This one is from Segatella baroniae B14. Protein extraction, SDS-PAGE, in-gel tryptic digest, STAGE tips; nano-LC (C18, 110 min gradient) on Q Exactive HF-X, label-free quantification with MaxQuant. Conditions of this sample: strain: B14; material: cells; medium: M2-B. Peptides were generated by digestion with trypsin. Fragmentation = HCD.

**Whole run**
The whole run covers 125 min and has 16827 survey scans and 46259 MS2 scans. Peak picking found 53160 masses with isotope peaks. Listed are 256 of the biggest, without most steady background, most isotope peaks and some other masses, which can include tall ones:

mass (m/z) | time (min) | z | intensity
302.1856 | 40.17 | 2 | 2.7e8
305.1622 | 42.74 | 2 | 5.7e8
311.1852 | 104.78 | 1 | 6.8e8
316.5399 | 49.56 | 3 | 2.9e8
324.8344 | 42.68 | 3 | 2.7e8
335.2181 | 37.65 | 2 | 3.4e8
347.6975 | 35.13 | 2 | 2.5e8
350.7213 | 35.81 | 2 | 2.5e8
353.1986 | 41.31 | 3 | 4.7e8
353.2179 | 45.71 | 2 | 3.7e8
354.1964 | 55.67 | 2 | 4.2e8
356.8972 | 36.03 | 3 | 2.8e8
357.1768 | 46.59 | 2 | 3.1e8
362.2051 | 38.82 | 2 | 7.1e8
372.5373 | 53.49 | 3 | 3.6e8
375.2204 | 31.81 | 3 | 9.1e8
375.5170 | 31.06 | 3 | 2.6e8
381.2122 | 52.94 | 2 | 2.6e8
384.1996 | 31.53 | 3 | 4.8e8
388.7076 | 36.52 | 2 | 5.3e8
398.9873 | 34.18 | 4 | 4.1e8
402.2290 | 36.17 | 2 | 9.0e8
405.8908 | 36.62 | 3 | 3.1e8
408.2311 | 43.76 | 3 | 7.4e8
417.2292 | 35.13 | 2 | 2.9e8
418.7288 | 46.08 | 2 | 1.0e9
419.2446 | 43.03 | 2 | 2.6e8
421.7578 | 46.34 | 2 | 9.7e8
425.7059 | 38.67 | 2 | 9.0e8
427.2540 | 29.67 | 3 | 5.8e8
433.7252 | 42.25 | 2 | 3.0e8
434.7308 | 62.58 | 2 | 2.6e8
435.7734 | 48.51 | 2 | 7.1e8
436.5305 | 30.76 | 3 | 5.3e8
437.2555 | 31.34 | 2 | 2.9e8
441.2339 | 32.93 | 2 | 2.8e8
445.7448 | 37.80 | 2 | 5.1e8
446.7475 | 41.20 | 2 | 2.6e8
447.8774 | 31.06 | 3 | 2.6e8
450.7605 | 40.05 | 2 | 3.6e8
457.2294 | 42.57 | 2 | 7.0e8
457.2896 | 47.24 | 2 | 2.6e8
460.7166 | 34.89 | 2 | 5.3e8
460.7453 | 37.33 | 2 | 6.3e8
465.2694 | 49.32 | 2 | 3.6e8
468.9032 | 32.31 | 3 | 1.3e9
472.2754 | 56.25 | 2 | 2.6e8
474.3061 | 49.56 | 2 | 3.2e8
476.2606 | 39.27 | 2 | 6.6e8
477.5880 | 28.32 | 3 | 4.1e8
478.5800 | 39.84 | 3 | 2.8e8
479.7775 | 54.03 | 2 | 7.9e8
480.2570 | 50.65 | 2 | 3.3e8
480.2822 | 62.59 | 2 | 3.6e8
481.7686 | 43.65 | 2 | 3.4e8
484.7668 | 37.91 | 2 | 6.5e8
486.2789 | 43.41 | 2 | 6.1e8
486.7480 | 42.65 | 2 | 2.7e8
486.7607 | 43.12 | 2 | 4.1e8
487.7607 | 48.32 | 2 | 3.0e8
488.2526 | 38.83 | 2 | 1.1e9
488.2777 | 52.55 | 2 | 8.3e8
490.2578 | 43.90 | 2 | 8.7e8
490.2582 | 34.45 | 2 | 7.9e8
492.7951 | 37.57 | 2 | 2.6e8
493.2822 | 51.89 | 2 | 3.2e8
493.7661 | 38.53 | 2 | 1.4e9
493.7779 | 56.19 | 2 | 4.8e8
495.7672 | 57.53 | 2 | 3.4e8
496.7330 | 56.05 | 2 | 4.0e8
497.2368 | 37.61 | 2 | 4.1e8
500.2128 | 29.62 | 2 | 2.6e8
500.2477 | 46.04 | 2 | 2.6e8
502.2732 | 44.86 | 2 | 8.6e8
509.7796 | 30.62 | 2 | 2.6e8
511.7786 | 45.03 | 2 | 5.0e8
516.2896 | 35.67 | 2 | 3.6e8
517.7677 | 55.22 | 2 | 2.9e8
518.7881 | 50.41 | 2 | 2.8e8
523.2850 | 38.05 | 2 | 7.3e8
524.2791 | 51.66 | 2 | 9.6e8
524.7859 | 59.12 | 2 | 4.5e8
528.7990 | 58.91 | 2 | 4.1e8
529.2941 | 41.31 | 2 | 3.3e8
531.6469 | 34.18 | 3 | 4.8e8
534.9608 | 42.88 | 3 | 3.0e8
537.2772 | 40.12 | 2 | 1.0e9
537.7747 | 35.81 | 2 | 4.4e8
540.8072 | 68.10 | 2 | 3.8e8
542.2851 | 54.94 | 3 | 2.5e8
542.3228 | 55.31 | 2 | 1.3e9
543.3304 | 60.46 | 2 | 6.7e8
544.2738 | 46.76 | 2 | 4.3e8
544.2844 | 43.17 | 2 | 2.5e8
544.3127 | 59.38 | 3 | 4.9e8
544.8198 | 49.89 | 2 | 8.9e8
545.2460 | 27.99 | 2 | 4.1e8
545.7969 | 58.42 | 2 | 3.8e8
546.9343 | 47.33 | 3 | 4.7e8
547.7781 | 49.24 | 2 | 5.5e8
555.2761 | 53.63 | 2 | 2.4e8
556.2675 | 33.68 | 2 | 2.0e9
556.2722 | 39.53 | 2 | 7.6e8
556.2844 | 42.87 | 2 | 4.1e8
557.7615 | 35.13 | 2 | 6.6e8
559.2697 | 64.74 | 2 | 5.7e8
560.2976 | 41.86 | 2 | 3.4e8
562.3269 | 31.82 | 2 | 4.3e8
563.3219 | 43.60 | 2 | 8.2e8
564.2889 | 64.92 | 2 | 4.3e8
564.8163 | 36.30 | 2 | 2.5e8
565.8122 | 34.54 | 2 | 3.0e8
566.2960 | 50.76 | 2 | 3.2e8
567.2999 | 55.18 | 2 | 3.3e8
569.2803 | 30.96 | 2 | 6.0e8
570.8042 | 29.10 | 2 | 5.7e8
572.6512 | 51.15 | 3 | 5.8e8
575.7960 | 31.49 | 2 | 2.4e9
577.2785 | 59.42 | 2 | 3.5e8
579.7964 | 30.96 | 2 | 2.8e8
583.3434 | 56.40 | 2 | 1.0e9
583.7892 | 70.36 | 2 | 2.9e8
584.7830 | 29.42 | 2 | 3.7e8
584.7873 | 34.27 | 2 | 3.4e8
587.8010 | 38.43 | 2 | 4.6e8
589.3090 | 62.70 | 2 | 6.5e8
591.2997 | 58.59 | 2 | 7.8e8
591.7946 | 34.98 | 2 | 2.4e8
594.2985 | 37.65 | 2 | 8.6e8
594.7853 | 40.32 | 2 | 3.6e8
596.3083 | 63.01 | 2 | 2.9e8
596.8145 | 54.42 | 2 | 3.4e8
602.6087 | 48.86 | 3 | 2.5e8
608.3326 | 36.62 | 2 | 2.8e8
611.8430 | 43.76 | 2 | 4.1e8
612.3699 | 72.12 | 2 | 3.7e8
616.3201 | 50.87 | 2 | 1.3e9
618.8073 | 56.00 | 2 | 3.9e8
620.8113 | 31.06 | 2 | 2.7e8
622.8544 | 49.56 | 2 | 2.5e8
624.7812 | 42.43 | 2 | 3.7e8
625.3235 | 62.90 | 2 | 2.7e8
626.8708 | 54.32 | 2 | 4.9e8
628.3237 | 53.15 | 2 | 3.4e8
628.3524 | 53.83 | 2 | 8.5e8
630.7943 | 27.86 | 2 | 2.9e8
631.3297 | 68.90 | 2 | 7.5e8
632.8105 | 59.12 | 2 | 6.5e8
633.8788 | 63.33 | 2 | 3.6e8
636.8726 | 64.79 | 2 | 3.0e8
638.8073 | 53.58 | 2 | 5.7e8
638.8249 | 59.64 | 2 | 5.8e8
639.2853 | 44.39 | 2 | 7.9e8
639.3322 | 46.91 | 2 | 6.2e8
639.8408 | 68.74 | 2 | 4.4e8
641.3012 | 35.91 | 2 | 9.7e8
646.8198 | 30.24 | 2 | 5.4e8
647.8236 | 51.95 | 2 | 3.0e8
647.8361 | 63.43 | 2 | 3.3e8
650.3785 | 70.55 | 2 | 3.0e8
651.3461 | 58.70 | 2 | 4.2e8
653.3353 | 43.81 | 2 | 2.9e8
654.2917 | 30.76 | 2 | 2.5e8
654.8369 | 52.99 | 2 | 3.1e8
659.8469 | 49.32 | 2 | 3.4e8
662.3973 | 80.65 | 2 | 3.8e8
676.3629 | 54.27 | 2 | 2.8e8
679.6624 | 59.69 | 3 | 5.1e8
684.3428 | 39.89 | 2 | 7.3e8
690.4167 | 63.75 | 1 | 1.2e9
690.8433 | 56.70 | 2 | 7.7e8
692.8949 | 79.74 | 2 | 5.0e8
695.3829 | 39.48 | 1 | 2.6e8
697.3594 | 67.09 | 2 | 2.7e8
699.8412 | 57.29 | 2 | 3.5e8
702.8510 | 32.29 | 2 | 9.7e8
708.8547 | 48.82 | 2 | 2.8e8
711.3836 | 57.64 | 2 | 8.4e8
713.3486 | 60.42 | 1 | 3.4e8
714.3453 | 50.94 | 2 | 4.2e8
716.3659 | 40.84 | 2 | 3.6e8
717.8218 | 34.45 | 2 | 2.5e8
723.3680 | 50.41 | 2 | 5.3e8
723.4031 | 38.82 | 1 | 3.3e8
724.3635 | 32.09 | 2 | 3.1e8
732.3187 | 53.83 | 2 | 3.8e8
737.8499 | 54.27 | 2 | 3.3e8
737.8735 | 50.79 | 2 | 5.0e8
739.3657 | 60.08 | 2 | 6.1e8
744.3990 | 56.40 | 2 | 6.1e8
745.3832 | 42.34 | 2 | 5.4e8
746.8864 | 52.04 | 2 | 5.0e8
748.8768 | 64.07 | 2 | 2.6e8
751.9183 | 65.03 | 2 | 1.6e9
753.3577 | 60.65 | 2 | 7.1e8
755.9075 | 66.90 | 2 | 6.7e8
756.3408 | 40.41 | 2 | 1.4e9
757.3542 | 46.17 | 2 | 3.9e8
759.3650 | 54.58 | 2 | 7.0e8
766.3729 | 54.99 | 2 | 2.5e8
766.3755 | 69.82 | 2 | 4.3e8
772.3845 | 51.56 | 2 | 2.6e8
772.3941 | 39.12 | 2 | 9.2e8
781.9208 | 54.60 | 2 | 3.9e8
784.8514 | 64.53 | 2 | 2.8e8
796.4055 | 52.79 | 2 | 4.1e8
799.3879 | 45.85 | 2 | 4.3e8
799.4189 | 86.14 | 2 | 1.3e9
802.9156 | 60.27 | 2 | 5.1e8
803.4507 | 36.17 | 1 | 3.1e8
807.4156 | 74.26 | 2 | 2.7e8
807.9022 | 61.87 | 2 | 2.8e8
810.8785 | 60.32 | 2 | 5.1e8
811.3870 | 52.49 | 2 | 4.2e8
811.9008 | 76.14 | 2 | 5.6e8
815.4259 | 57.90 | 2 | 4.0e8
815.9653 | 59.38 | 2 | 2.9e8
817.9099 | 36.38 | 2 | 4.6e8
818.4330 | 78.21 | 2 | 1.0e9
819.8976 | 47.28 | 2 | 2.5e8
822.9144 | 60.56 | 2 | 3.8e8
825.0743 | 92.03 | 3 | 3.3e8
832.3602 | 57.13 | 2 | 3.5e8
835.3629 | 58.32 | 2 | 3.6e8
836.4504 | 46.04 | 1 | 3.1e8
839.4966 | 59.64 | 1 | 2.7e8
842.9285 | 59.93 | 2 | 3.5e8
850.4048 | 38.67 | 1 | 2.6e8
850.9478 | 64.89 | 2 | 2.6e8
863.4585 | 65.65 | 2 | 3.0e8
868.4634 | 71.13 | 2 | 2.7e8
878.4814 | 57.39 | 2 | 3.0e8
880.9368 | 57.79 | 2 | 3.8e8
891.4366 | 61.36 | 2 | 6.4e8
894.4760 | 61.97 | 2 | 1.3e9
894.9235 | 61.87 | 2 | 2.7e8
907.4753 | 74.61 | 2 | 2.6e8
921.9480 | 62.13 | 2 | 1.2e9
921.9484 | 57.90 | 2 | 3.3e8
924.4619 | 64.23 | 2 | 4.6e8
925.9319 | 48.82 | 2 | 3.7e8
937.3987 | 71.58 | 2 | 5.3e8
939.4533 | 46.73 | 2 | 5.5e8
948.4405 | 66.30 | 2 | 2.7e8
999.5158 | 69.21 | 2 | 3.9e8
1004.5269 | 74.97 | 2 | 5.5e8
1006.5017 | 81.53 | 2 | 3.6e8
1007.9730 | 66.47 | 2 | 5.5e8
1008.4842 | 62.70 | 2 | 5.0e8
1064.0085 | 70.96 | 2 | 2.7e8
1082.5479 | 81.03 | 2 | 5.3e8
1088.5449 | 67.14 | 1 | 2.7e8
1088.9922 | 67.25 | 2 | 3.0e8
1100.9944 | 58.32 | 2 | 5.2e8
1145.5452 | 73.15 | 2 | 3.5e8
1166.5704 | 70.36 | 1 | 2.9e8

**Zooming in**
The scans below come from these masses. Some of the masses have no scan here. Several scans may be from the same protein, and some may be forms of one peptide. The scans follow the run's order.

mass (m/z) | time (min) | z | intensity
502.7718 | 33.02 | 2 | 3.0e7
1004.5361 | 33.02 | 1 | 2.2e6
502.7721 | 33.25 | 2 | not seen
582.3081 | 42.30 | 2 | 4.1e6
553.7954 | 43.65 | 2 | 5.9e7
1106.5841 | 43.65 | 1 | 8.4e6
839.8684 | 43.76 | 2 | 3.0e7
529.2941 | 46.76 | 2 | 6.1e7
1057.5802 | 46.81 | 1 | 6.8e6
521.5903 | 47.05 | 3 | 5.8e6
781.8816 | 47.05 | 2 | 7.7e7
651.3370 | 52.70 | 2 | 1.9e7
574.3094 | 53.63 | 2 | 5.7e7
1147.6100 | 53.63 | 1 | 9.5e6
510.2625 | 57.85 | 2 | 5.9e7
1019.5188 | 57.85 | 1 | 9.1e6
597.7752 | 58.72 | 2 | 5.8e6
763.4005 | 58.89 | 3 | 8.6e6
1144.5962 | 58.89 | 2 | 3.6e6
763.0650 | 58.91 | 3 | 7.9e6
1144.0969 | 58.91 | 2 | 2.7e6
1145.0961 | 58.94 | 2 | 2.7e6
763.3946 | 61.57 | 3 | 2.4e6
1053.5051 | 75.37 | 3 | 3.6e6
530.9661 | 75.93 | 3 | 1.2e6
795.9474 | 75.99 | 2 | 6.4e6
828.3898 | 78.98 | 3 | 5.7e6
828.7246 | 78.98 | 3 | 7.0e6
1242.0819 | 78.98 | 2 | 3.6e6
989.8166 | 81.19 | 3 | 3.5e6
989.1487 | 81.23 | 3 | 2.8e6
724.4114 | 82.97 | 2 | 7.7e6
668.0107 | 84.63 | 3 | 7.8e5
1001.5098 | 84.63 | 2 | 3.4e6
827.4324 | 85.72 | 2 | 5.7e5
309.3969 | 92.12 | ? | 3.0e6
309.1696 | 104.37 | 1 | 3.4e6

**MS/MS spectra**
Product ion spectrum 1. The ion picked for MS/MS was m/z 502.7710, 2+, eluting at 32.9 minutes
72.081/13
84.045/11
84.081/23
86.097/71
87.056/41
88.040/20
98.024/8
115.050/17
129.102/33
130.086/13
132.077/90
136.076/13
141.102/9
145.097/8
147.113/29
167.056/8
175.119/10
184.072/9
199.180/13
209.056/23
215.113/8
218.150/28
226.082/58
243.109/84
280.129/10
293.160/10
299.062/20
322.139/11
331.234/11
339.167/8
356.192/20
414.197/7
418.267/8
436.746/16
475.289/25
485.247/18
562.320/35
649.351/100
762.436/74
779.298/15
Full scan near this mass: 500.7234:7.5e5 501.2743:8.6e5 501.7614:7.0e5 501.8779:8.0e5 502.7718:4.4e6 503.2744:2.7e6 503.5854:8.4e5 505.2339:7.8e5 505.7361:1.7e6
Annotated peaks:
147.113,y1
218.150,y2
331.234,y3
418.267,y4
475.289,y5
562.320,y6
649.351,y7
762.436,y8
243.109,b2
356.192,b3
129.102,y1-H2O
130.086,y1-NH3
436.746,y9-H2O 2+
226.082,b2-NH3
339.167,b3-NH3
87.056,a1
215.113,a2
84.045,Imm-Q-NH3
84.081,Imm-K-NH3
86.097,Imm-L/I
ID: NQLSSGSLAK (99%)

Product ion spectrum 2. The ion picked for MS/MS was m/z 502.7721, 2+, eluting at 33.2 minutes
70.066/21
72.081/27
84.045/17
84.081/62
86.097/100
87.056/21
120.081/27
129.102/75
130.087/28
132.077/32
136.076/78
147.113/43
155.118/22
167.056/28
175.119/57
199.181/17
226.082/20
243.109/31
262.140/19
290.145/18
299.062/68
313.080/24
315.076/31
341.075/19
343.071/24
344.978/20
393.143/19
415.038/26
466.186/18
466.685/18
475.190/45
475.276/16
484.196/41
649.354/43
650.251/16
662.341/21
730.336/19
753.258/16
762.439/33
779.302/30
Same precursor as scan 1 and at about the same time. The peaks in common include that scan's b2, y1, y7 and y8.
Annotated peaks:
147.113,y1
649.354,y7
762.439,y8
243.109,b2
129.102,y1-H2O
130.087,y1-NH3
226.082,b2-NH3
87.056,a1
84.045,Imm-Q-NH3
84.081,Imm-K-NH3
86.097,Imm-L/I
ID: NQLSSGSLAK (90%)

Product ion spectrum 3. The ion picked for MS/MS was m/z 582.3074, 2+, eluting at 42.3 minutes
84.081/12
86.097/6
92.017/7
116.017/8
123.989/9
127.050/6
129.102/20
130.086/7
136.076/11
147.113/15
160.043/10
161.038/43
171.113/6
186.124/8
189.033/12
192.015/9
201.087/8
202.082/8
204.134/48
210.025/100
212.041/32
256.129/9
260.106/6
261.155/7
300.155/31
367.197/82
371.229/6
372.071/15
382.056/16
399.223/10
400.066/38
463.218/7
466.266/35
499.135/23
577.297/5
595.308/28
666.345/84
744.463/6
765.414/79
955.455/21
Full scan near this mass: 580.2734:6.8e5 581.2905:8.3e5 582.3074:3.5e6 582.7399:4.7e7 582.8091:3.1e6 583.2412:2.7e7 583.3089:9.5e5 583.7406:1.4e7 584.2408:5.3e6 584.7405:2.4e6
Annotated peaks:
147.113,y1
261.155,y2
744.463,y7
202.082,b2
129.102,y1-H2O
130.086,y1-NH3
84.081,Imm-K-NH3
86.097,Imm-L/I
ID: SNAM(ox)SVALINK (90%)

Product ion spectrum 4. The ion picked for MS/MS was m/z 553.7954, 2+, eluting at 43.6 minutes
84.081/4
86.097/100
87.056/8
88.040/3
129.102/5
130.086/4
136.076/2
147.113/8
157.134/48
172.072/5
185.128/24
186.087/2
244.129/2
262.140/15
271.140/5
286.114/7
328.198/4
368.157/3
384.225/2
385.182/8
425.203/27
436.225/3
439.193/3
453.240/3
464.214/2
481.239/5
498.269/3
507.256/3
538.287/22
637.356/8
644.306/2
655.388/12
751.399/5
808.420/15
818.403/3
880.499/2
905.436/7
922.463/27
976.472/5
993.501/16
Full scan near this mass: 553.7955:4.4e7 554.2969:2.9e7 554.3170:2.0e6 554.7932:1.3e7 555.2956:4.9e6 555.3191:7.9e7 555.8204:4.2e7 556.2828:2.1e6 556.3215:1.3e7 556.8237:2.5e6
Annotated peaks:
147.113,y1
262.140,y2
425.203,y3
538.287,y4
637.356,y5
751.399,y6
808.420,y7
922.463,y8
993.501,y9
185.128,b2
129.102,y1-H2O
130.086,y1-NH3
244.129,y2-H2O
905.436,y8-NH3
976.472,y9-NH3
157.134,a2
172.072,int NG
186.087,int AN
271.140,int GNV
286.114,int NGN
384.225,int GNVL
385.182,int NGNV
84.081,Imm-K-NH3
86.097,Imm-L/I
87.056,Imm-N
88.040,Imm-D
136.076,Imm-Y
ID: LANGNVLYDK (99%)

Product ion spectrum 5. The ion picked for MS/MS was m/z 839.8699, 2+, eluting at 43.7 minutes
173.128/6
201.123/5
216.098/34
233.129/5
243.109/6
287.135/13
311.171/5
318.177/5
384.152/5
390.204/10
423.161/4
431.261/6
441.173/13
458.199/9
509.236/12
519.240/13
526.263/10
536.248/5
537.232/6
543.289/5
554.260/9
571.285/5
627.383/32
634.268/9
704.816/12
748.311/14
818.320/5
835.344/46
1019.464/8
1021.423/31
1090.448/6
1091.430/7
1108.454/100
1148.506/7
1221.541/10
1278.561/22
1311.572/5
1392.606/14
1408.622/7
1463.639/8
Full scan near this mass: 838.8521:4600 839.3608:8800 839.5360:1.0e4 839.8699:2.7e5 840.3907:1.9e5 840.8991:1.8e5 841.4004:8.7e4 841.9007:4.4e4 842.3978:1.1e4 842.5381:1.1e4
Annotated peaks:
519.240,y4
634.268,y5
748.311,y6
835.344,y7
1021.423,y8
1108.454,y9
1221.541,y10
1278.561,y11
1392.606,y12
1463.639,y13
216.098,b2
287.135,b3
458.199,b5
571.285,b6
818.320,y7-NH3
1090.448,y9-H2O
1091.430,y9-NH3
384.152,b4-NH3
441.173,b5-NH3
554.260,b6-NH3
543.289,a6
243.109,int ANG
ID: TNANGISWSNDENEK (99%)
Further peaks fit a co-eluting peptide: SIAPYEAEEQNAETK, charge 2, m/z 840.39; its peaks: b2 201.123, y9 1019.464, y10 1148.506, y11 1311.572, y12 1408.622

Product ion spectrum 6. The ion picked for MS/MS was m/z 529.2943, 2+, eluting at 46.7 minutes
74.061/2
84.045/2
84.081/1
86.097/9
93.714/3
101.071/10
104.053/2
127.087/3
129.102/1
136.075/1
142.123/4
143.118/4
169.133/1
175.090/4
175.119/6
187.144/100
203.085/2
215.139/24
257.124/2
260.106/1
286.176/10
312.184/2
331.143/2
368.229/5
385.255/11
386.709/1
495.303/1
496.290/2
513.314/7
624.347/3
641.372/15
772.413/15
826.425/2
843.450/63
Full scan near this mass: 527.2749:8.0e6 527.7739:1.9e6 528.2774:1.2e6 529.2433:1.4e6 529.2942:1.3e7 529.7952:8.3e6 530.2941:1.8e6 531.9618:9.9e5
Annotated peaks:
175.119,y1
385.255,y3
513.314,y4
641.372,y5
772.413,y6
386.709,y6 2+
843.450,y7
215.139,b2
286.176,b3
368.229,y3-NH3
495.303,y4-H2O
496.290,y4-NH3
624.347,y5-NH3
826.425,y7-NH3
74.061,a1
187.144,a2
175.090,int AM-CO
203.085,int AM
257.124,int QQ
260.106,int MQ
331.143,int AMQ
84.045,Imm-Q-NH3
86.097,Imm-L/I
101.071,Imm-Q
104.053,Imm-M
ID: TIAMQQPLR (99%)

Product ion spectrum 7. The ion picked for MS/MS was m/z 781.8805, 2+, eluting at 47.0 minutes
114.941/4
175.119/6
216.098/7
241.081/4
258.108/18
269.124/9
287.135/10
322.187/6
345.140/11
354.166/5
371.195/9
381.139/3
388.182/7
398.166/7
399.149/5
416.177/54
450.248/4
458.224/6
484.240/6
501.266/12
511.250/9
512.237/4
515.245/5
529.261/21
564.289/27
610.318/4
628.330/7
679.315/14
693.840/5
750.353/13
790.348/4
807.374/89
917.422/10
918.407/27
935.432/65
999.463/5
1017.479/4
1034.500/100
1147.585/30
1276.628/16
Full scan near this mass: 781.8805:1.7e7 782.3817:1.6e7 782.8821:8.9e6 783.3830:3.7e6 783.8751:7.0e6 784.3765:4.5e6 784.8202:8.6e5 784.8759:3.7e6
Annotated peaks:
175.119,y1
322.187,y2
450.248,y3
564.289,y4
679.315,y5
750.353,y6
807.374,y7
935.432,y8
1034.500,y9
1147.585,y10
1276.628,y11
287.135,b3
416.177,b4
529.261,b5
628.330,b6
790.348,y7-NH3
917.422,y8-H2O
918.407,y8-NH3
1017.479,y9-NH3
693.840,y12-H2O 2+
269.124,b3-H2O
398.166,b4-H2O
399.149,b4-NH3
511.250,b5-H2O
512.237,b5-NH3
610.318,b6-H2O
388.182,a4
501.266,a5
216.098,int SQ
258.108,int QE
345.140,int SQE
371.195,int QEI
458.224,int SQEI
ID: ASQEIVQGADNQFR (99%)

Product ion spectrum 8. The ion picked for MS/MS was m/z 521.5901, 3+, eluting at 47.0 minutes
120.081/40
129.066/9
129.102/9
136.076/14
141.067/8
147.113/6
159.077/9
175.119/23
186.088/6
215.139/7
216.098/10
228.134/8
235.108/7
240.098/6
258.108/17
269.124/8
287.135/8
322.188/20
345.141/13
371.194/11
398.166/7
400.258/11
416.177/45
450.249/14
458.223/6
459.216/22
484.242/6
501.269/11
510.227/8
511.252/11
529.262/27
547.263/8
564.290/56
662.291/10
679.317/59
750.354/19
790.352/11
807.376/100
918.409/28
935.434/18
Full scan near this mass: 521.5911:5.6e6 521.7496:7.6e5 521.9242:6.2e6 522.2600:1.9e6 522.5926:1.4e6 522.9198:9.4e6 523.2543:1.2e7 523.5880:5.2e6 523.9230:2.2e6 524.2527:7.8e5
The same neutral mass as scan 7, in a different charge state and at about the same time. The peaks in common include scan 7's y1, y2, y3, y4, y5, y6, y7 and y8.
Annotated peaks:
175.119,y1
322.188,y2
450.249,y3
564.290,y4
679.317,y5
750.354,y6
807.376,y7
935.434,y8
159.077,b2
287.135,b3
416.177,b4
529.262,b5
547.263,y4-NH3
662.291,y5-NH3
790.352,y7-NH3
918.409,y8-NH3
459.216,y8-H2O 2+
141.067,b2-H2O
269.124,b3-H2O
398.166,b4-H2O
511.252,b5-H2O
501.269,a5
129.066,int GA
186.088,int QG
216.098,int SQ
228.134,int VQ
240.098,int QE-H2O
258.108,int QE
345.141,int SQE
371.194,int QEI
458.223,int SQEI
120.081,Imm-F
ID: ASQEIVQGADNQFR (99%)

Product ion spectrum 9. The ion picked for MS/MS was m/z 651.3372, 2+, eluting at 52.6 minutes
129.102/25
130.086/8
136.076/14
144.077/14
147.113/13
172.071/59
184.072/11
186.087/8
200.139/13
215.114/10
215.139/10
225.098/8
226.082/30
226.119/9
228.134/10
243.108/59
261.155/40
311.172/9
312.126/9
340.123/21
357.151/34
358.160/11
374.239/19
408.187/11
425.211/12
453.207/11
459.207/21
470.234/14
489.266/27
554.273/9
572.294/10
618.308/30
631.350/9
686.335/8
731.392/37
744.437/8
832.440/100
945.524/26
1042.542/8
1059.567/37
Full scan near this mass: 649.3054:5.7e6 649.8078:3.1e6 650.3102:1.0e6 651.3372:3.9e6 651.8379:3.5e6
Annotated peaks:
147.113,y1
261.155,y2
374.239,y3
489.266,y4
618.308,y5
731.392,y6
832.440,y7
945.524,y8
1059.567,y9
172.071,b2
243.108,b3
357.151,b4
470.234,b5
129.102,y1-H2O
130.086,y1-NH3
1042.542,y9-NH3
225.098,b3-H2O
226.082,b3-NH3
340.123,b4-NH3
453.207,b5-NH3
144.077,a2
215.114,a3
186.087,int AN
200.139,int NI-CO
215.139,int IT
228.134,int NI
358.160,int LED
459.207,int TLED
ID: NGANITLEDINK (99%)

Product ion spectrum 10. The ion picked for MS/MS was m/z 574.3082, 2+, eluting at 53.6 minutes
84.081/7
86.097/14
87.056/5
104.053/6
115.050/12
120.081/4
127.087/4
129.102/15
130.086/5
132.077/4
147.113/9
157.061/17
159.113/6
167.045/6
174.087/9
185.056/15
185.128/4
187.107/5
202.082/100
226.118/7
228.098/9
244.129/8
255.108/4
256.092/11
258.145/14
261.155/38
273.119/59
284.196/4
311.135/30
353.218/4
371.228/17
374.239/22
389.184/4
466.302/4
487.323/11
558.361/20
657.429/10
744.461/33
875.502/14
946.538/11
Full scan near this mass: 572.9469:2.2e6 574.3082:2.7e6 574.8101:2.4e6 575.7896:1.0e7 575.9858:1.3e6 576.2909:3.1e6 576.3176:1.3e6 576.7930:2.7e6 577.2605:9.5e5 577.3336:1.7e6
Relative to scan 3, this peptide measures about 16.00 Da lighter. Recurring here: scan 3's b2, y1, y2 and y7.
Annotated peaks:
147.113,y1
261.155,y2
374.239,y3
487.323,y4
558.361,y5
657.429,y6
744.461,y7
875.502,y8
946.538,y9
202.082,b2
273.119,b3
129.102,y1-H2O
130.086,y1-NH3
244.129,y2-NH3
185.056,b2-NH3
255.108,b3-H2O
256.092,b3-NH3
174.087,a2
159.113,int SV-CO
185.128,int AL
187.107,int SV
258.145,int SVA
284.196,int VAL
371.228,int SVAL
389.184,int AMSV
84.081,Imm-K-NH3
86.097,Imm-L/I
87.056,Imm-N
104.053,Imm-M
ID: SNAMSVALINK (99%)

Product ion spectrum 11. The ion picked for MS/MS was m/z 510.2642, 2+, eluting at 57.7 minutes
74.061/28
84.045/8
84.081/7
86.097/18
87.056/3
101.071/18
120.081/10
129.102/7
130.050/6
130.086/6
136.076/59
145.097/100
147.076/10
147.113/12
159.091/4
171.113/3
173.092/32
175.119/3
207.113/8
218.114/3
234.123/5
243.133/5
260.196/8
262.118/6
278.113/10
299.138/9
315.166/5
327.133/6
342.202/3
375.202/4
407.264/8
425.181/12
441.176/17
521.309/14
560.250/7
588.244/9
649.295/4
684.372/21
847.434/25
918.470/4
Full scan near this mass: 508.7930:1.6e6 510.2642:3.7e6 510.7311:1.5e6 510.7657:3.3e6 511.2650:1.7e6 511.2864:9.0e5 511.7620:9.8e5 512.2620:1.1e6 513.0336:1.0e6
Annotated peaks:
147.113,y1
260.196,y2
407.264,y3
521.309,y4
684.372,y5
847.434,y6
918.470,y7
173.092,b2
129.102,y1-H2O
130.086,y1-NH3
74.061,a1
145.097,a2
234.123,int NF-CO
262.118,int NF
278.113,int YN
299.138,int YY-CO
327.133,int YY
375.202,int NFI
425.181,int YNF
441.176,int YYN
588.244,int YYNF
84.081,Imm-K-NH3
86.097,Imm-L/I
87.056,Imm-N
120.081,Imm-F
136.076,Imm-Y
ID: TAYYNFIK (99%)

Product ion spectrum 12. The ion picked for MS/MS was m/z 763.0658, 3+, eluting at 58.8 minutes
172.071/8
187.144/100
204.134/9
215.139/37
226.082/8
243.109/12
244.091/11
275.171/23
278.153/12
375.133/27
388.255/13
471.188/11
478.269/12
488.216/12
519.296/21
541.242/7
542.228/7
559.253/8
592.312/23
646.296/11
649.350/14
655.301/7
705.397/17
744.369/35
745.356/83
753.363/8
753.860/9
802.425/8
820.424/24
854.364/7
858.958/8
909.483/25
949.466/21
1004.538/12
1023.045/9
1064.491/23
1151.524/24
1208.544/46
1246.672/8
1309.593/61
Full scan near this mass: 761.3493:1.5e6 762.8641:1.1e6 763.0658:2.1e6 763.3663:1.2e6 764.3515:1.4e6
Relative to scan 9, this peptide measures about 985.52 Da heavier. The peaks in common include scan 9's b2 and b3. Moved by the same mass: that scan's y2 to 1246.672 (y12 here).
Annotated peaks:
649.350,y7
1004.538,y10
1246.672,y12
858.958,y16 2+
909.483,y17 2+
1023.045,y19 2+
172.071,b2
243.109,b3
226.082,b3-NH3
ID: NGANITLEDINKNQLSSGSLAK (90%)

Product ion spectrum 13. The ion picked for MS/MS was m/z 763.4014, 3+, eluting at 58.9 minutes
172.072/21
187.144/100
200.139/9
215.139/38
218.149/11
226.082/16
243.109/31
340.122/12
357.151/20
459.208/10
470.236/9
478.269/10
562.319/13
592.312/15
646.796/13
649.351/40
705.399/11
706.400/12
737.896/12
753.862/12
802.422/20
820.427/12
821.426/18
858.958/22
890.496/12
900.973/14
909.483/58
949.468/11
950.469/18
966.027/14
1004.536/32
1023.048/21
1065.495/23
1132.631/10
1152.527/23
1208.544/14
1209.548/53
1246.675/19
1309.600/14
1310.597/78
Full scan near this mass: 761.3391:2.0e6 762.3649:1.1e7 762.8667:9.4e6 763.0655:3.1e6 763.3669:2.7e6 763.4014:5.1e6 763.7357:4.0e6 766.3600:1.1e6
Annotated peaks:
218.149,y2
562.319,y6
649.351,y7
890.496,y9
1004.536,y10
1132.631,y11
1246.675,y12
737.896,y14 2+
802.422,y15 2+
858.958,y16 2+
909.483,y17 2+
966.027,y18 2+
1023.048,y19 2+
172.072,b2
243.109,b3
357.151,b4
470.236,b5
200.139,y2-H2O
900.973,y17-NH3 2+
226.082,b3-NH3
340.122,b4-NH3
187.144,int IT-CO
215.139,int IT
459.208,int TLED
ID: NGANITLEDINKNQLSSGSLAK as its M+1 isotope (99%)

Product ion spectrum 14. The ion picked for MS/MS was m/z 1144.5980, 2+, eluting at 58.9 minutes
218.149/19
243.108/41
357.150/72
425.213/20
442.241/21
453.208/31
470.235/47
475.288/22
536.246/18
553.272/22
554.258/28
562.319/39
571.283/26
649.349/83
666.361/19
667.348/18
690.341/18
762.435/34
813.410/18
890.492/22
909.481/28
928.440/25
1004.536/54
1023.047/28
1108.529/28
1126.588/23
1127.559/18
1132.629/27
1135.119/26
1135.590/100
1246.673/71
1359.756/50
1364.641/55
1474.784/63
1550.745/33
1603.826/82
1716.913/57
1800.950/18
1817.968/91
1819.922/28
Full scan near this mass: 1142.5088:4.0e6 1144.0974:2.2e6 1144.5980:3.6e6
Annotated peaks:
218.149,y2
475.288,y5
562.319,y6
649.349,y7
762.435,y8
890.492,y9
1004.536,y10
1132.629,y11
1246.673,y12
1359.756,y13
1474.784,y14
1603.826,y15
1716.913,y16
1817.968,y17
909.481,y17 2+
1023.047,y19 2+
243.108,b3
357.150,b4
470.235,b5
571.283,b6
813.410,b8
928.440,b9
453.208,b5-NH3
553.272,b6-H2O
554.258,b6-NH3
666.361,b7-H2O
442.241,a5
1135.590,parent-NH3 2+
ID: NGANITLEDINKNQLSSGSLAK as its M+1 isotope (99%)

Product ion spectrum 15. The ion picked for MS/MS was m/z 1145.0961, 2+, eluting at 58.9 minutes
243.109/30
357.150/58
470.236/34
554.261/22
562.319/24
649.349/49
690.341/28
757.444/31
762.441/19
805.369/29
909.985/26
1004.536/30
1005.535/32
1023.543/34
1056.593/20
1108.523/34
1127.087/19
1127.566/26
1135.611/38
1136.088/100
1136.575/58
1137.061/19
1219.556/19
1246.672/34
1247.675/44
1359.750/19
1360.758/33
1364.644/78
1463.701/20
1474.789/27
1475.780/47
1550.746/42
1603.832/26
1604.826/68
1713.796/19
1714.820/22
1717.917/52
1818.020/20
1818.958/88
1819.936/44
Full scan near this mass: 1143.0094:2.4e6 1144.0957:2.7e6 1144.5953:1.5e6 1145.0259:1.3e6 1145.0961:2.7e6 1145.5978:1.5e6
Annotated peaks:
562.319,y6
649.349,y7
762.441,y8
1004.536,y10
1247.675,y12
1360.758,y13
1475.780,y14
1604.826,y15
1717.917,y16
1818.958,y17
909.985,y17 2+
1023.543,y19 2+
243.109,b3
357.150,b4
470.236,b5
554.261,b6-NH3
1135.611,parent-H2O 2+
1136.088,parent-NH3 2+
1005.535,y10 isotope
ID: NGANITLEDIN(deam)KNQLSSGSLAK as its M+1 isotope (60%); or NGANITLEDINKN(deam)QLSSGSLAK as its M+1 isotope (20%); or NGANITLEDINKNQLSSGSLAK as its M+2 isotope (5%); or another sequence or form (15%)
Deamidation and a 13C precursor both add about 1 Da.

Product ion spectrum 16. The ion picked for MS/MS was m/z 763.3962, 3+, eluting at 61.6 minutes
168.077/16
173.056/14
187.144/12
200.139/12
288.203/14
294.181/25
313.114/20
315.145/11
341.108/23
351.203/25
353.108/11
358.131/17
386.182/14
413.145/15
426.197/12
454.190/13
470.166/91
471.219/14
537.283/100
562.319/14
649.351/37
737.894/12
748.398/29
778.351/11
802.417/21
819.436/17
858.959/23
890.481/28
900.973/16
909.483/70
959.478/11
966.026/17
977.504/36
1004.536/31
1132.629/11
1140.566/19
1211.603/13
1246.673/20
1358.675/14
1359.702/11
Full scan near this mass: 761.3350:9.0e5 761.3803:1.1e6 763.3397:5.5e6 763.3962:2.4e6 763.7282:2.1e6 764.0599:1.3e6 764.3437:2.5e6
Against scan 12, the neutral mass is about 0.99 Da heavier. The peaks in common include scan 12's y7, y10, y12, y16 2+ and y17 2+.
Annotated peaks:
562.319,y6
649.351,y7
1004.536,y10
1132.629,y11
1246.673,y12
737.894,y14 2+
802.417,y15 2+
858.959,y16 2+
909.483,y17 2+
966.026,y18 2+
173.056,b2
358.131,b4
471.219,b5
200.139,y2-H2O
900.973,y17-NH3 2+
341.108,b4-NH3
454.190,b5-NH3
ID: N(deam)GANITLEDINKNQLSSGSLAK (95%)

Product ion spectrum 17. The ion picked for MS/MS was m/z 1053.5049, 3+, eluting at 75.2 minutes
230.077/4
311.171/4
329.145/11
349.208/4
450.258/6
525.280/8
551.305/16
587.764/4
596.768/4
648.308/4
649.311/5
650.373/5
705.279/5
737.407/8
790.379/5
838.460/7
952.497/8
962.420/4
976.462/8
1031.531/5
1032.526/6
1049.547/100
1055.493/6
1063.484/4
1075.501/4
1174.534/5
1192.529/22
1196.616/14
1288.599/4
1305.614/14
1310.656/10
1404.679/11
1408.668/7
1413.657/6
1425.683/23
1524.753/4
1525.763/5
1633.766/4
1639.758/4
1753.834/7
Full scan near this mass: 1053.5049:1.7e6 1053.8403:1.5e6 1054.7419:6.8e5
Annotated peaks:
349.208,y3
450.258,y4
551.305,y5
650.373,y6
737.407,y7
838.460,y8
952.497,y9
1049.547,y10
525.280,y10 2+
1196.616,y11
1310.656,y12
1425.683,y13
1524.753,y14
1639.758,y15
1753.834,y16
1413.657,y25 2+
790.379,b7
976.462,b8
1063.484,b9
1192.529,b10
596.768,b10 2+
1305.614,b11
1404.679,b12
1633.766,b14
1031.531,y10-H2O
1032.526,y10-NH3
1408.668,y13-NH3
1174.534,b10-H2O
587.764,b10-H2O 2+
1288.599,b11-NH3
230.077,int ND
329.145,int VND
1525.763,y14 isotope
ID: VMTTNKDWSEIVNDVDNFPNTSVTTTTK as its M+1 isotope (99%)

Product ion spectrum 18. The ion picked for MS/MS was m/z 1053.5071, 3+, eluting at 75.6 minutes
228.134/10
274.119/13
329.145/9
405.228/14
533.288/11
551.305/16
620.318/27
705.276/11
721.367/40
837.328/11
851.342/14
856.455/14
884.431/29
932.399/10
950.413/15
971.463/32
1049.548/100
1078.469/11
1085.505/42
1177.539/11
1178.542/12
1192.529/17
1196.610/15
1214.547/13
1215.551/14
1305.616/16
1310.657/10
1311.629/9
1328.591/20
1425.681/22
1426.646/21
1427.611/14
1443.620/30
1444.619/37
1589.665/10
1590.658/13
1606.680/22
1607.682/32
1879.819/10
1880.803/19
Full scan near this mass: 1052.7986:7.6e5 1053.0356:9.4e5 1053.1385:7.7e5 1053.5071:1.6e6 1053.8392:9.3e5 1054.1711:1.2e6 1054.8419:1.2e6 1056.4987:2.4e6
Annotated peaks:
551.305,y5
1049.548,y10
1196.610,y11
1310.657,y12
1425.681,y13
1192.529,b10
1305.616,b11
533.288,y5-H2O
329.145,int VND
ID: VMTTNKDWSEIVNDVDNFPNTSVTTTTK as its M+1 isotope (85%); or another sequence or form (15%)

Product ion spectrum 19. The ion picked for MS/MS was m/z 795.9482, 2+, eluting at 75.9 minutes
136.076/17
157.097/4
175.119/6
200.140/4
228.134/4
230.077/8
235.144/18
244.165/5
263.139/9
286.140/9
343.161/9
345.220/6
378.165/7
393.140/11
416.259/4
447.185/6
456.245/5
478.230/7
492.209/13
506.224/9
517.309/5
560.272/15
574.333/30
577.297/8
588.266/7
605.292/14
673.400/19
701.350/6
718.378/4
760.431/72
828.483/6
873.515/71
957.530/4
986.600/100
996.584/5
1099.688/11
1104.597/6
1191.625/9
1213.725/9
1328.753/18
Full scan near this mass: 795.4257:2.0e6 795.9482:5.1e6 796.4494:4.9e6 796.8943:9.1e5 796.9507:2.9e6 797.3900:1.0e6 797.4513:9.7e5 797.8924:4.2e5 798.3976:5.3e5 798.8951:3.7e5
Annotated peaks:
175.119,y1
416.259,y4
517.309,y5
574.333,y6
673.400,y7
760.431,y8
873.515,y9
986.600,y10
1099.688,y11
1213.725,y12
1328.753,y13
263.139,b2
378.165,b3
492.209,b4
605.292,b5
718.378,b6
588.266,b5-NH3
701.350,b6-NH3
235.144,a2
577.297,a5
200.140,int NI-CO
228.134,int NI
230.077,int DN
343.161,int DNI
393.140,int YDN
456.245,int DNIL
506.224,int YDNI
136.076,Imm-Y
ID: VYDNILLSVGTAGIR (99%)
Further peaks fit a co-eluting peptide: VGELSFEGLELATPK, charge 2, m/z 795.42; its peaks: b2 157.097, y2 244.165, b3 286.140, y8 828.483, y9 957.530, y10 1104.597, y11 1191.625

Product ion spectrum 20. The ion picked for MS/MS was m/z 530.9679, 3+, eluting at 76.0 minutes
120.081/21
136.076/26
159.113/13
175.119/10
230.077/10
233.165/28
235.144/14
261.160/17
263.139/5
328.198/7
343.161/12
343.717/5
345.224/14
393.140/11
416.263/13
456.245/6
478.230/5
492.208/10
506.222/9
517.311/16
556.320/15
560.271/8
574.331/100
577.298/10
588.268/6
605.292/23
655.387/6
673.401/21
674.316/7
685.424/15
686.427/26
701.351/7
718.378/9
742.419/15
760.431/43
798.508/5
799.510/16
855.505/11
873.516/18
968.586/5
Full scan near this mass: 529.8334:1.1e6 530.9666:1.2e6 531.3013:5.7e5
The same neutral mass as scan 19, in a different charge state and at about the same time. The peaks in common include that scan's b6, y1, y4, y5, y6, y7, y8 and y9.
Annotated peaks:
175.119,y1
345.224,y3
416.263,y4
517.311,y5
574.331,y6
673.401,y7
760.431,y8
873.516,y9
263.139,b2
492.208,b4
605.292,b5
718.378,b6
328.198,y3-NH3
556.320,y6-H2O
655.387,y7-H2O
742.419,y8-H2O
855.505,y9-H2O
968.586,y10-H2O
588.268,b5-NH3
701.351,b6-NH3
235.144,a2
577.298,a5
230.077,int DN
343.161,int DNI
393.140,int YDN
456.245,int DNIL
506.222,int YDNI
136.076,Imm-Y
ID: VYDNILLSVGTAGIR (99%)

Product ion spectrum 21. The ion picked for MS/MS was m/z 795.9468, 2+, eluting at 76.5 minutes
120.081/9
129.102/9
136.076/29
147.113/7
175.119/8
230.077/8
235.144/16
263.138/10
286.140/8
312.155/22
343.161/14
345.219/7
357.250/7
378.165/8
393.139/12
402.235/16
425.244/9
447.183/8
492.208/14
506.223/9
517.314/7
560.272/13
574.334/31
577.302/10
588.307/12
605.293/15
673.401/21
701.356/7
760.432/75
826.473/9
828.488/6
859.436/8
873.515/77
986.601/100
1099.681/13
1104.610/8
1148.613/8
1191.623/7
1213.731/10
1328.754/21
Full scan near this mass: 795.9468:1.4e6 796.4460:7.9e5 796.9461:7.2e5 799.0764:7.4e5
Same precursor as scan 19. The peaks in common include that scan's y6, y7, y8, y9, y10, y11, y12 and y13.
Annotated peaks:
175.119,y1
345.219,y3
517.314,y5
574.334,y6
673.401,y7
760.432,y8
873.515,y9
986.601,y10
1099.681,y11
1213.731,y12
1328.754,y13
263.138,b2
378.165,b3
492.208,b4
605.293,b5
701.356,b6-NH3
235.144,a2
577.302,a5
230.077,int DN
343.161,int DNI
393.139,int YDN
506.223,int YDNI
136.076,Imm-Y
ID: VYDNILLSVGTAGIR (99%)

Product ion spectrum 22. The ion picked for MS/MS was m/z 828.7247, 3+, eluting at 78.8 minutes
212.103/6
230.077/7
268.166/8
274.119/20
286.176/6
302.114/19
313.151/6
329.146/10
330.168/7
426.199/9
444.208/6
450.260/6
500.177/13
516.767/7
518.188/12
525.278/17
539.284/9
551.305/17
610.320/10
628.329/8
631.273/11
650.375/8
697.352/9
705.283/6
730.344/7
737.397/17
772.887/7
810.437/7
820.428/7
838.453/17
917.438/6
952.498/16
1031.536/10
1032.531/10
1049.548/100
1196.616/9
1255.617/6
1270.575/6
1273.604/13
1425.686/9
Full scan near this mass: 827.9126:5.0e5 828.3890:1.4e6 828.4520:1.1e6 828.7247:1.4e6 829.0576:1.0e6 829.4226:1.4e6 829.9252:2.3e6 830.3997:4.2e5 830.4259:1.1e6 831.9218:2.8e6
Annotated peaks:
450.260,y4
551.305,y5
650.375,y6
737.397,y7
838.453,y8
952.498,y9
1049.548,y10
525.278,y10 2+
1196.616,y11
1425.686,y13
302.114,b2
518.188,b4
631.273,b5
730.344,b6
1031.536,y10-H2O
1032.531,y10-NH3
516.767,y10-NH3 2+
500.177,b4-H2O
274.119,a2
212.103,int PN
230.077,int ND
313.151,int PNT
329.146,int VND
330.168,int SEI
ID: DWSEIVNDVDNFPNTSVTTTTK as its M+1 isotope (98%)

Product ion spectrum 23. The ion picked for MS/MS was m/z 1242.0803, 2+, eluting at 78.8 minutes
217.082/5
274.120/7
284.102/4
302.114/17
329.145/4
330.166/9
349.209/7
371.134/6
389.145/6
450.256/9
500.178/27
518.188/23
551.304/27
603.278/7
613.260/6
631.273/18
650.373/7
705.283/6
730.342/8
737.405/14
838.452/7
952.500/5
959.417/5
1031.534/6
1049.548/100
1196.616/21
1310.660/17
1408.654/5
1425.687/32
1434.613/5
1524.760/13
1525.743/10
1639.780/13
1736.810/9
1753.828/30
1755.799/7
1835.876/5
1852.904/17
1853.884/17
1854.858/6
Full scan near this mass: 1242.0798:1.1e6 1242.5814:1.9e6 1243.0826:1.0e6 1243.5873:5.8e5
Annotated peaks:
349.209,y3
450.256,y4
551.304,y5
650.373,y6
737.405,y7
838.452,y8
952.500,y9
1049.548,y10
1196.616,y11
1310.660,y12
1425.687,y13
1524.760,y14
1639.780,y15
1753.828,y16
1852.904,y17
302.114,b2
389.145,b3
518.188,b4
631.273,b5
730.342,b6
959.417,b8
1434.613,b12
1031.534,y10-H2O
1408.654,y13-NH3
1736.810,y16-NH3
1835.876,y17-NH3
284.102,b2-H2O
371.134,b3-H2O
500.178,b4-H2O
613.260,b5-H2O
274.120,a2
603.278,a5
217.082,int SE
329.145,int VND
330.166,int SEI
ID: DWSEIVNDVDNFPNTSVTTTTK (99%)

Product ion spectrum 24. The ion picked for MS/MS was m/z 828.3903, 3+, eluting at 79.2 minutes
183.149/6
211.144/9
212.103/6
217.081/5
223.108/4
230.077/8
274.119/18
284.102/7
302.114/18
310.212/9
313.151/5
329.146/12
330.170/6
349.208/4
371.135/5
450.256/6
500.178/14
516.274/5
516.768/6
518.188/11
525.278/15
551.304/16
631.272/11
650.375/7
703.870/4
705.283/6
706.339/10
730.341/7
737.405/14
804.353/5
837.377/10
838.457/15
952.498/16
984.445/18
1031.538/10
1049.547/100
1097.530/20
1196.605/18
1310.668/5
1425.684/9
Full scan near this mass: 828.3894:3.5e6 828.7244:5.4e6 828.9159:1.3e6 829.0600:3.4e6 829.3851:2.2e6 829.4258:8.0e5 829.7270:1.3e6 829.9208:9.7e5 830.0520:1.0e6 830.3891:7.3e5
Same neutral mass as scan 23, in a different charge state and at about the same time. Shared peaks include scan 23's y5, y6, y7, y8, y9, y10, y12 and y13.
Annotated peaks:
349.208,y3
450.256,y4
551.304,y5
650.375,y6
737.405,y7
838.457,y8
952.498,y9
1049.547,y10
525.278,y10 2+
1310.668,y12
1425.684,y13
302.114,b2
518.188,b4
631.272,b5
730.341,b6
1031.538,y10-H2O
516.274,y10-H2O 2+
516.768,y10-NH3 2+
284.102,b2-H2O
371.135,b3-H2O
500.178,b4-H2O
274.119,a2
212.103,int PN
217.081,int SE
230.077,int ND
313.151,int PNT
329.146,int VND
ID: DWSEIVNDVDNFPNTSVTTTTK (99%)
Further peaks fit a co-eluting peptide: SYPLVLFMGDASTAGK, charge 2, m/z 828.92; its peaks: y8 706.339, y9 837.377, y10 984.445, y11 1097.530, y12 1196.605

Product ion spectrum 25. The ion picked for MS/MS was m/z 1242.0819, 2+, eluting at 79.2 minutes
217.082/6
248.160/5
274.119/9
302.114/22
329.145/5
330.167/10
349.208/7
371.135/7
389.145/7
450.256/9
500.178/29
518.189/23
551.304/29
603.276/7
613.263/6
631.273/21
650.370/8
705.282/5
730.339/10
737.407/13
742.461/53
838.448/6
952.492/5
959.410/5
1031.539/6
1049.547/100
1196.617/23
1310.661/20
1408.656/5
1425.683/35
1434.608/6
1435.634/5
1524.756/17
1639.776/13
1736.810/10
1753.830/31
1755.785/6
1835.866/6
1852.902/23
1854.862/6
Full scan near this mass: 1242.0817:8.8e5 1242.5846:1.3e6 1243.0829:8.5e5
Same neutral mass as scan 24, in a different charge state and at about the same time. The peaks in common include scan 24's y5, y6, y7, y8, y9, y10, y12 and y13.
Annotated peaks:
248.160,y2
349.208,y3
450.256,y4
551.304,y5
650.370,y6
737.407,y7
838.448,y8
952.492,y9
1049.547,y10
1196.617,y11
1310.661,y12
1425.683,y13
1524.756,y14
1639.776,y15
1753.830,y16
1852.902,y17
302.114,b2
389.145,b3
518.189,b4
631.273,b5
730.339,b6
959.410,b8
1434.608,b12
1031.539,y10-H2O
1408.656,y13-NH3
1736.810,y16-NH3
1835.866,y17-NH3
371.135,b3-H2O
500.178,b4-H2O
613.263,b5-H2O
274.119,a2
603.276,a5
217.082,int SE
329.145,int VND
330.167,int SEI
ID: DWSEIVNDVDNFPNTSVTTTTK (99%)

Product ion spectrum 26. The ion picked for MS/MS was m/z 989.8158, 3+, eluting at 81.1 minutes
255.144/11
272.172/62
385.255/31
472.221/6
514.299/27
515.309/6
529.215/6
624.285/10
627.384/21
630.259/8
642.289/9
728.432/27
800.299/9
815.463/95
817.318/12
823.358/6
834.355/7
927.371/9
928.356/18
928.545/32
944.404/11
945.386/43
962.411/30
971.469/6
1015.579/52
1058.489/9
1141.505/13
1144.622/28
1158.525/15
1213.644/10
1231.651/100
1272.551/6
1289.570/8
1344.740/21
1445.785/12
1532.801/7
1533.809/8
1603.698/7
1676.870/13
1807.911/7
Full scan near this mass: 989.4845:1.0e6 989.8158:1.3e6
Annotated peaks:
272.172,y2
385.255,y3
514.299,y4
627.384,y5
728.432,y6
815.463,y7
928.545,y8
1015.579,y9
1144.622,y10
1231.651,y11
1344.740,y12
1445.785,y13
1676.870,y16
1807.911,y17
529.215,b4
630.259,b5
834.355,b7
962.411,b8
1158.525,b10
1289.570,b11
255.144,y2-NH3
1213.644,y11-H2O
944.404,b8-H2O
945.386,b8-NH3
1141.505,b10-NH3
1272.551,b11-NH3
1603.698,b15-H2O
472.221,int PVMGS
ID: WNNNTGFQPVMGSSTISESISTLEIPR as its M+2 isotope (99%)

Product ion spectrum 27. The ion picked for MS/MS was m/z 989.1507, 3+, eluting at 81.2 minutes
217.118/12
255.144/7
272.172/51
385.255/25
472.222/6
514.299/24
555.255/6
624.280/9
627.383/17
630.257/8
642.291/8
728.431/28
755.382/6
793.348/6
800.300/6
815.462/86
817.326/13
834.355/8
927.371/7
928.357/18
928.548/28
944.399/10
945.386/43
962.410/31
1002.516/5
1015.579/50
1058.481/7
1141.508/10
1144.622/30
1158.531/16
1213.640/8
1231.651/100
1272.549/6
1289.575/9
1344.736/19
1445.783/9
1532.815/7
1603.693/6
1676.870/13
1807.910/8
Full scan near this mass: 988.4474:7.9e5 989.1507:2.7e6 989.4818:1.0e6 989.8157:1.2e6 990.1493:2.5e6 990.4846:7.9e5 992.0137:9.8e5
Annotated peaks:
272.172,y2
385.255,y3
514.299,y4
627.383,y5
728.431,y6
815.462,y7
928.548,y8
1015.579,y9
1144.622,y10
1231.651,y11
1344.736,y12
1445.783,y13
1532.815,y14
1676.870,y16
1807.910,y17
1002.516,y19 2+
630.257,b5
834.355,b7
962.410,b8
1158.531,b10
1289.575,b11
255.144,y2-NH3
1213.640,y11-H2O
817.326,b7-NH3
944.399,b8-H2O
945.386,b8-NH3
1141.508,b10-NH3
1272.549,b11-NH3
1603.693,b15-H2O
472.222,int PVMGS
ID: WNNNTGFQPVMGSSTISESISTLEIPR (99%)

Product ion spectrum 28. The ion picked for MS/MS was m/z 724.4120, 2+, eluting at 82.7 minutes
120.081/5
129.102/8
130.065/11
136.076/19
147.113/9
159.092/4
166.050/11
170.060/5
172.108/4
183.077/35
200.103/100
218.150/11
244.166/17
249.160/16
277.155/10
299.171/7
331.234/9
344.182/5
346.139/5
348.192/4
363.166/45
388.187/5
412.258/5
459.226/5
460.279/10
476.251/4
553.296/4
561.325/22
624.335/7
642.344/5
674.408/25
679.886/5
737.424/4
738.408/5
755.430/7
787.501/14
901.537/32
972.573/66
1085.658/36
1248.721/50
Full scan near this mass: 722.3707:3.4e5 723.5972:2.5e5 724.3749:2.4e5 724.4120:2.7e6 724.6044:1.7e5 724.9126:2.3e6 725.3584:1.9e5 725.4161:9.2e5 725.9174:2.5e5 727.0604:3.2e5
Annotated peaks:
147.113,y1
218.150,y2
331.234,y3
460.279,y4
561.325,y5
674.408,y6
787.501,y7
901.537,y8
972.573,y9
1085.658,y10
1248.721,y11
200.103,b2
363.166,b3
476.251,b4
129.102,y1-H2O
679.886,y12-H2O 2+
183.077,b2-NH3
346.139,b3-NH3
459.226,b4-NH3
172.108,a2
249.160,int YL-CO
277.155,int YL
299.171,int LAN
344.182,int LTE
348.192,int YLA
412.258,int LANL
136.076,Imm-Y
ID: AQYLANLLTEIAK (99%)

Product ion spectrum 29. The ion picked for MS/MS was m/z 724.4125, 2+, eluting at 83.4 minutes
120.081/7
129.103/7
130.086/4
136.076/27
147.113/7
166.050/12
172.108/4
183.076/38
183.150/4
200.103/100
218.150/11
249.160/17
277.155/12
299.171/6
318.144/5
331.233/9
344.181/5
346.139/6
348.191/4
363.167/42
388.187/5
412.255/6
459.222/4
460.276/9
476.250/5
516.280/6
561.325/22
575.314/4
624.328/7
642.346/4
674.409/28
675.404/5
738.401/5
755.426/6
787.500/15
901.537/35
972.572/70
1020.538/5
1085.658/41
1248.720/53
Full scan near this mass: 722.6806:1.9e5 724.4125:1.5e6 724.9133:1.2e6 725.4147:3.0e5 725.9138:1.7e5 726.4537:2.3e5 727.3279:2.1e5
Same precursor as scan 28. The peaks in common include that scan's y4, y5, y6, y7, y8, y9, y10 and y11.
Annotated peaks:
147.113,y1
218.150,y2
331.233,y3
460.276,y4
561.325,y5
674.409,y6
787.500,y7
901.537,y8
972.572,y9
1085.658,y10
1248.720,y11
200.103,b2
363.167,b3
476.250,b4
129.103,y1-H2O
130.086,y1-NH3
183.076,b2-NH3
346.139,b3-NH3
459.222,b4-NH3
172.108,a2
249.160,int YL-CO
277.155,int YL
299.171,int LAN
344.181,int LTE
348.191,int YLA
412.255,int LANL
136.076,Imm-Y
ID: AQYLANLLTEIAK (99%)

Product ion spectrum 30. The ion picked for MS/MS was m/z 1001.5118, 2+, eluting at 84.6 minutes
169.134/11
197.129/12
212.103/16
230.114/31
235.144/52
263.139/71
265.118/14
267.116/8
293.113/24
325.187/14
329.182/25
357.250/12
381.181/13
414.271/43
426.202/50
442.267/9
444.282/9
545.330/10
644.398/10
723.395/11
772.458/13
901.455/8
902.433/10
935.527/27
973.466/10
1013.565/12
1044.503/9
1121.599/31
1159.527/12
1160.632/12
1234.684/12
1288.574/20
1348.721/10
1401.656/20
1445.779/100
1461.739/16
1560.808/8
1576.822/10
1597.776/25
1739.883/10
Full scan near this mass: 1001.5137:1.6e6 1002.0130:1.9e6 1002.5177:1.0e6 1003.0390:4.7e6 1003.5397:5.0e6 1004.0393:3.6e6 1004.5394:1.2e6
Annotated peaks:
357.250,y3
444.282,y4
545.330,y5
644.398,y6
772.458,y7
935.527,y8
1121.599,y9
1234.684,y10
1348.721,y11
1445.779,y12
723.395,y12 2+
1576.822,y13
1739.883,y14
263.139,b2
426.202,b3
235.144,a2
212.103,int PN
325.187,int PNL
329.182,int QVT
ID: YVYMPNLWYQVTSPLK (99%)
Further peaks fit a co-eluting peptide: YEIPVIEDAAEAFGSTYK, charge 2, m/z 1001.99; its peaks: b2 293.113, y9 973.466, y10 1044.503, y11 1159.527, y12 1288.574, y13 1401.656, y15 1597.776

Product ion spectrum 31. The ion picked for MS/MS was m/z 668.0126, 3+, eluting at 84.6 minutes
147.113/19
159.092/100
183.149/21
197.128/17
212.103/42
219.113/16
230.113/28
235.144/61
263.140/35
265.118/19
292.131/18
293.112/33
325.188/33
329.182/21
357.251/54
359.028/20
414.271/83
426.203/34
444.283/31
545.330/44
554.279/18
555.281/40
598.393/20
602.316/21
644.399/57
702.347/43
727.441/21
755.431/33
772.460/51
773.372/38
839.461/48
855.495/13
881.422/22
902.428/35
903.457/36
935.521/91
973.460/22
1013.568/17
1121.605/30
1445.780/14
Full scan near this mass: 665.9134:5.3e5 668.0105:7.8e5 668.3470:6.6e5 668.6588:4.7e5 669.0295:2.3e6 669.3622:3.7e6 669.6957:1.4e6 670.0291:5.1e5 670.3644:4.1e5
The same neutral mass as scan 30, in a different charge state and at about the same time. Shared peaks include that scan's y3, y4, y5, y6, y7, y8, y9 and y12.
Annotated peaks:
147.113,y1
357.251,y3
444.283,y4
545.330,y5
644.399,y6
772.460,y7
935.521,y8
1121.605,y9
1445.780,y12
263.140,b2
426.203,b3
881.422,b7
755.431,y7-NH3
235.144,a2
212.103,int PN
292.131,int YQ
325.188,int PNL
159.092,Imm-W
ID: YVYMPNLWYQVTSPLK (90%)
Further peaks fit a co-eluting peptide: TQVLVDWFSAQEALPGLK, charge 3, m/z 668.02; its peaks: b2 230.113, b3 329.182, y4 414.271, y6 598.393, y7 727.441, y8 855.495, y10 1013.568

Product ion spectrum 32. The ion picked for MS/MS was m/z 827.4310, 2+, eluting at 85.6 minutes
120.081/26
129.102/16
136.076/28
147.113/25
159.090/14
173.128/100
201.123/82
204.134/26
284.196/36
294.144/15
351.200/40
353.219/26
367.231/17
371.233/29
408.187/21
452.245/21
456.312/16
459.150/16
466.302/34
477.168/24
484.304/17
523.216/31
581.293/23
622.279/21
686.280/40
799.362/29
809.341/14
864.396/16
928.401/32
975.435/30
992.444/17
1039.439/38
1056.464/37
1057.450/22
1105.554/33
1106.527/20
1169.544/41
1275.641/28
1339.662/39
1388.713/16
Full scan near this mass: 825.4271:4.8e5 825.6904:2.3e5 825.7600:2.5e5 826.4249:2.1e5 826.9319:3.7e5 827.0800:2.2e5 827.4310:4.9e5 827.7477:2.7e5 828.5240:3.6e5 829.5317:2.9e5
Annotated peaks:
147.113,y1
294.144,y2
408.187,y3
523.216,y4
686.280,y5
799.362,y6
928.401,y7
1056.464,y8
1169.544,y9
1339.662,y11
201.123,b2
371.233,b4
484.304,b5
129.102,y1-H2O
622.279,y5-CH4SO
1039.439,y8-NH3
1105.554,y9-CH4SO
353.219,b4-H2O
466.302,b5-H2O
173.128,a2
284.196,int LGL
136.076,Imm-Y
ID: TVLGLIQELYDNM(ox)K as its M+1 isotope (99%)

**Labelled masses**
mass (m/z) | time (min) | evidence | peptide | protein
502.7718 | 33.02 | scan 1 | NQLSSGSLAK | Uncharacterized protein (D8DTR0)
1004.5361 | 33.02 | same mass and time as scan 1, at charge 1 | NQLSSGSLAK | Uncharacterized protein (D8DTR0)
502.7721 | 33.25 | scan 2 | NQLSSGSLAK | Uncharacterized protein (D8DTR0)
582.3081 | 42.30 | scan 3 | SNAM(ox)SVALINK | Uncharacterized protein (D8DTR0)
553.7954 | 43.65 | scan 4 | LANGNVLYDK | Uncharacterized protein (D8DTR0)
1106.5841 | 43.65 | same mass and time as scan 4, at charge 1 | LANGNVLYDK | Uncharacterized protein (D8DTR0)
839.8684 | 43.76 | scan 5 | TNANGISWSNDENEK | Uncharacterized protein (D8DTR0)
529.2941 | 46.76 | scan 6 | TIAMQQPLR | Uncharacterized protein (D8DTR0)
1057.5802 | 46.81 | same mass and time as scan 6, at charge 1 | TIAMQQPLR | Uncharacterized protein (D8DTR0)
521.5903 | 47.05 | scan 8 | ASQEIVQGADNQFR | Uncharacterized protein (D8DTR0)
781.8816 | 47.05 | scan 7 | ASQEIVQGADNQFR | Uncharacterized protein (D8DTR0)
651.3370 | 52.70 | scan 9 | NGANITLEDINK | Uncharacterized protein (D8DTR0)
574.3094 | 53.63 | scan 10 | SNAMSVALINK | Uncharacterized protein (D8DTR0)
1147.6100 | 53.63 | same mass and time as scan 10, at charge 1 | SNAMSVALINK | Uncharacterized protein (D8DTR0)
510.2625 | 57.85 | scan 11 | TAYYNFIK | Uncharacterized protein (D8DTR0)
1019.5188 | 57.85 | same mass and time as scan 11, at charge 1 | TAYYNFIK | Uncharacterized protein (D8DTR0)
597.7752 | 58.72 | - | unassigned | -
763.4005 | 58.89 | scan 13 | NGANITLEDINKNQLSSGSLAK as its M+1 isotope | Uncharacterized protein (D8DTR0)
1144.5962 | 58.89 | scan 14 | NGANITLEDINKNQLSSGSLAK as its M+1 isotope | Uncharacterized protein (D8DTR0)
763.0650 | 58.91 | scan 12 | NGANITLEDINKNQLSSGSLAK | Uncharacterized protein (D8DTR0)
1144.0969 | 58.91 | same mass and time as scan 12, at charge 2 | NGANITLEDINKNQLSSGSLAK | Uncharacterized protein (D8DTR0)
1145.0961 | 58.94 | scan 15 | NGANITLEDIN(deam)KNQLSSGSLAK as its M+1 isotope (uncertain) | Uncharacterized protein (D8DTR0)
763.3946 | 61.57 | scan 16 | N(deam)GANITLEDINKNQLSSGSLAK | Uncharacterized protein (D8DTR0)
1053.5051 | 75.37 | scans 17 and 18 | VMTTNKDWSEIVNDVDNFPNTSVTTTTK as its M+1 isotope | Uncharacterized protein (D8DTR0)
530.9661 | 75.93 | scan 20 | VYDNILLSVGTAGIR | Uncharacterized protein (D8DTR0)
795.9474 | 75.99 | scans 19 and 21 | VYDNILLSVGTAGIR | Uncharacterized protein (D8DTR0)
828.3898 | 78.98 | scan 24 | DWSEIVNDVDNFPNTSVTTTTK | Uncharacterized protein (D8DTR0)
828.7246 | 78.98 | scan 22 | DWSEIVNDVDNFPNTSVTTTTK as its M+1 isotope | Uncharacterized protein (D8DTR0)
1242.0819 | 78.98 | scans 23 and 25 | DWSEIVNDVDNFPNTSVTTTTK | Uncharacterized protein (D8DTR0)
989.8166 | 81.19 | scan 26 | WNNNTGFQPVMGSSTISESISTLEIPR as its M+2 isotope | Uncharacterized protein (D8DTR0)
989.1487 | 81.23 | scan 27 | WNNNTGFQPVMGSSTISESISTLEIPR | Uncharacterized protein (D8DTR0)
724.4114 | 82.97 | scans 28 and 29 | AQYLANLLTEIAK | Uncharacterized protein (D8DTR0)
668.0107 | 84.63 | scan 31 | YVYMPNLWYQVTSPLK | Uncharacterized protein (D8DTR0)
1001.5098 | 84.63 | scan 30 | YVYMPNLWYQVTSPLK | Uncharacterized protein (D8DTR0)
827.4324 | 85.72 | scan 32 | TVLGLIQELYDNM(ox)K as its M+1 isotope | Uncharacterized protein (D8DTR0)
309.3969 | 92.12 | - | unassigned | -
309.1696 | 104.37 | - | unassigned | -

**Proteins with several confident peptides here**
- Scans 1, 2, 3, 4, 5, 6, 7, 8, 9, 10, 11, 12, 13, 14, 15, 16, 17, 18, 19, 20, 21, 22, 23, 24, 25, 26, 27, 28, 29, 30, 31 and 32: 16 peptides of Uncharacterized protein (PBR_1494, D8DTR0, Segatella baroniae). These scans cover residues 72-85, 103-139, 194-229, 237-250, 253-263, 314-356, 365-401 and 413-422 of its 607 residues.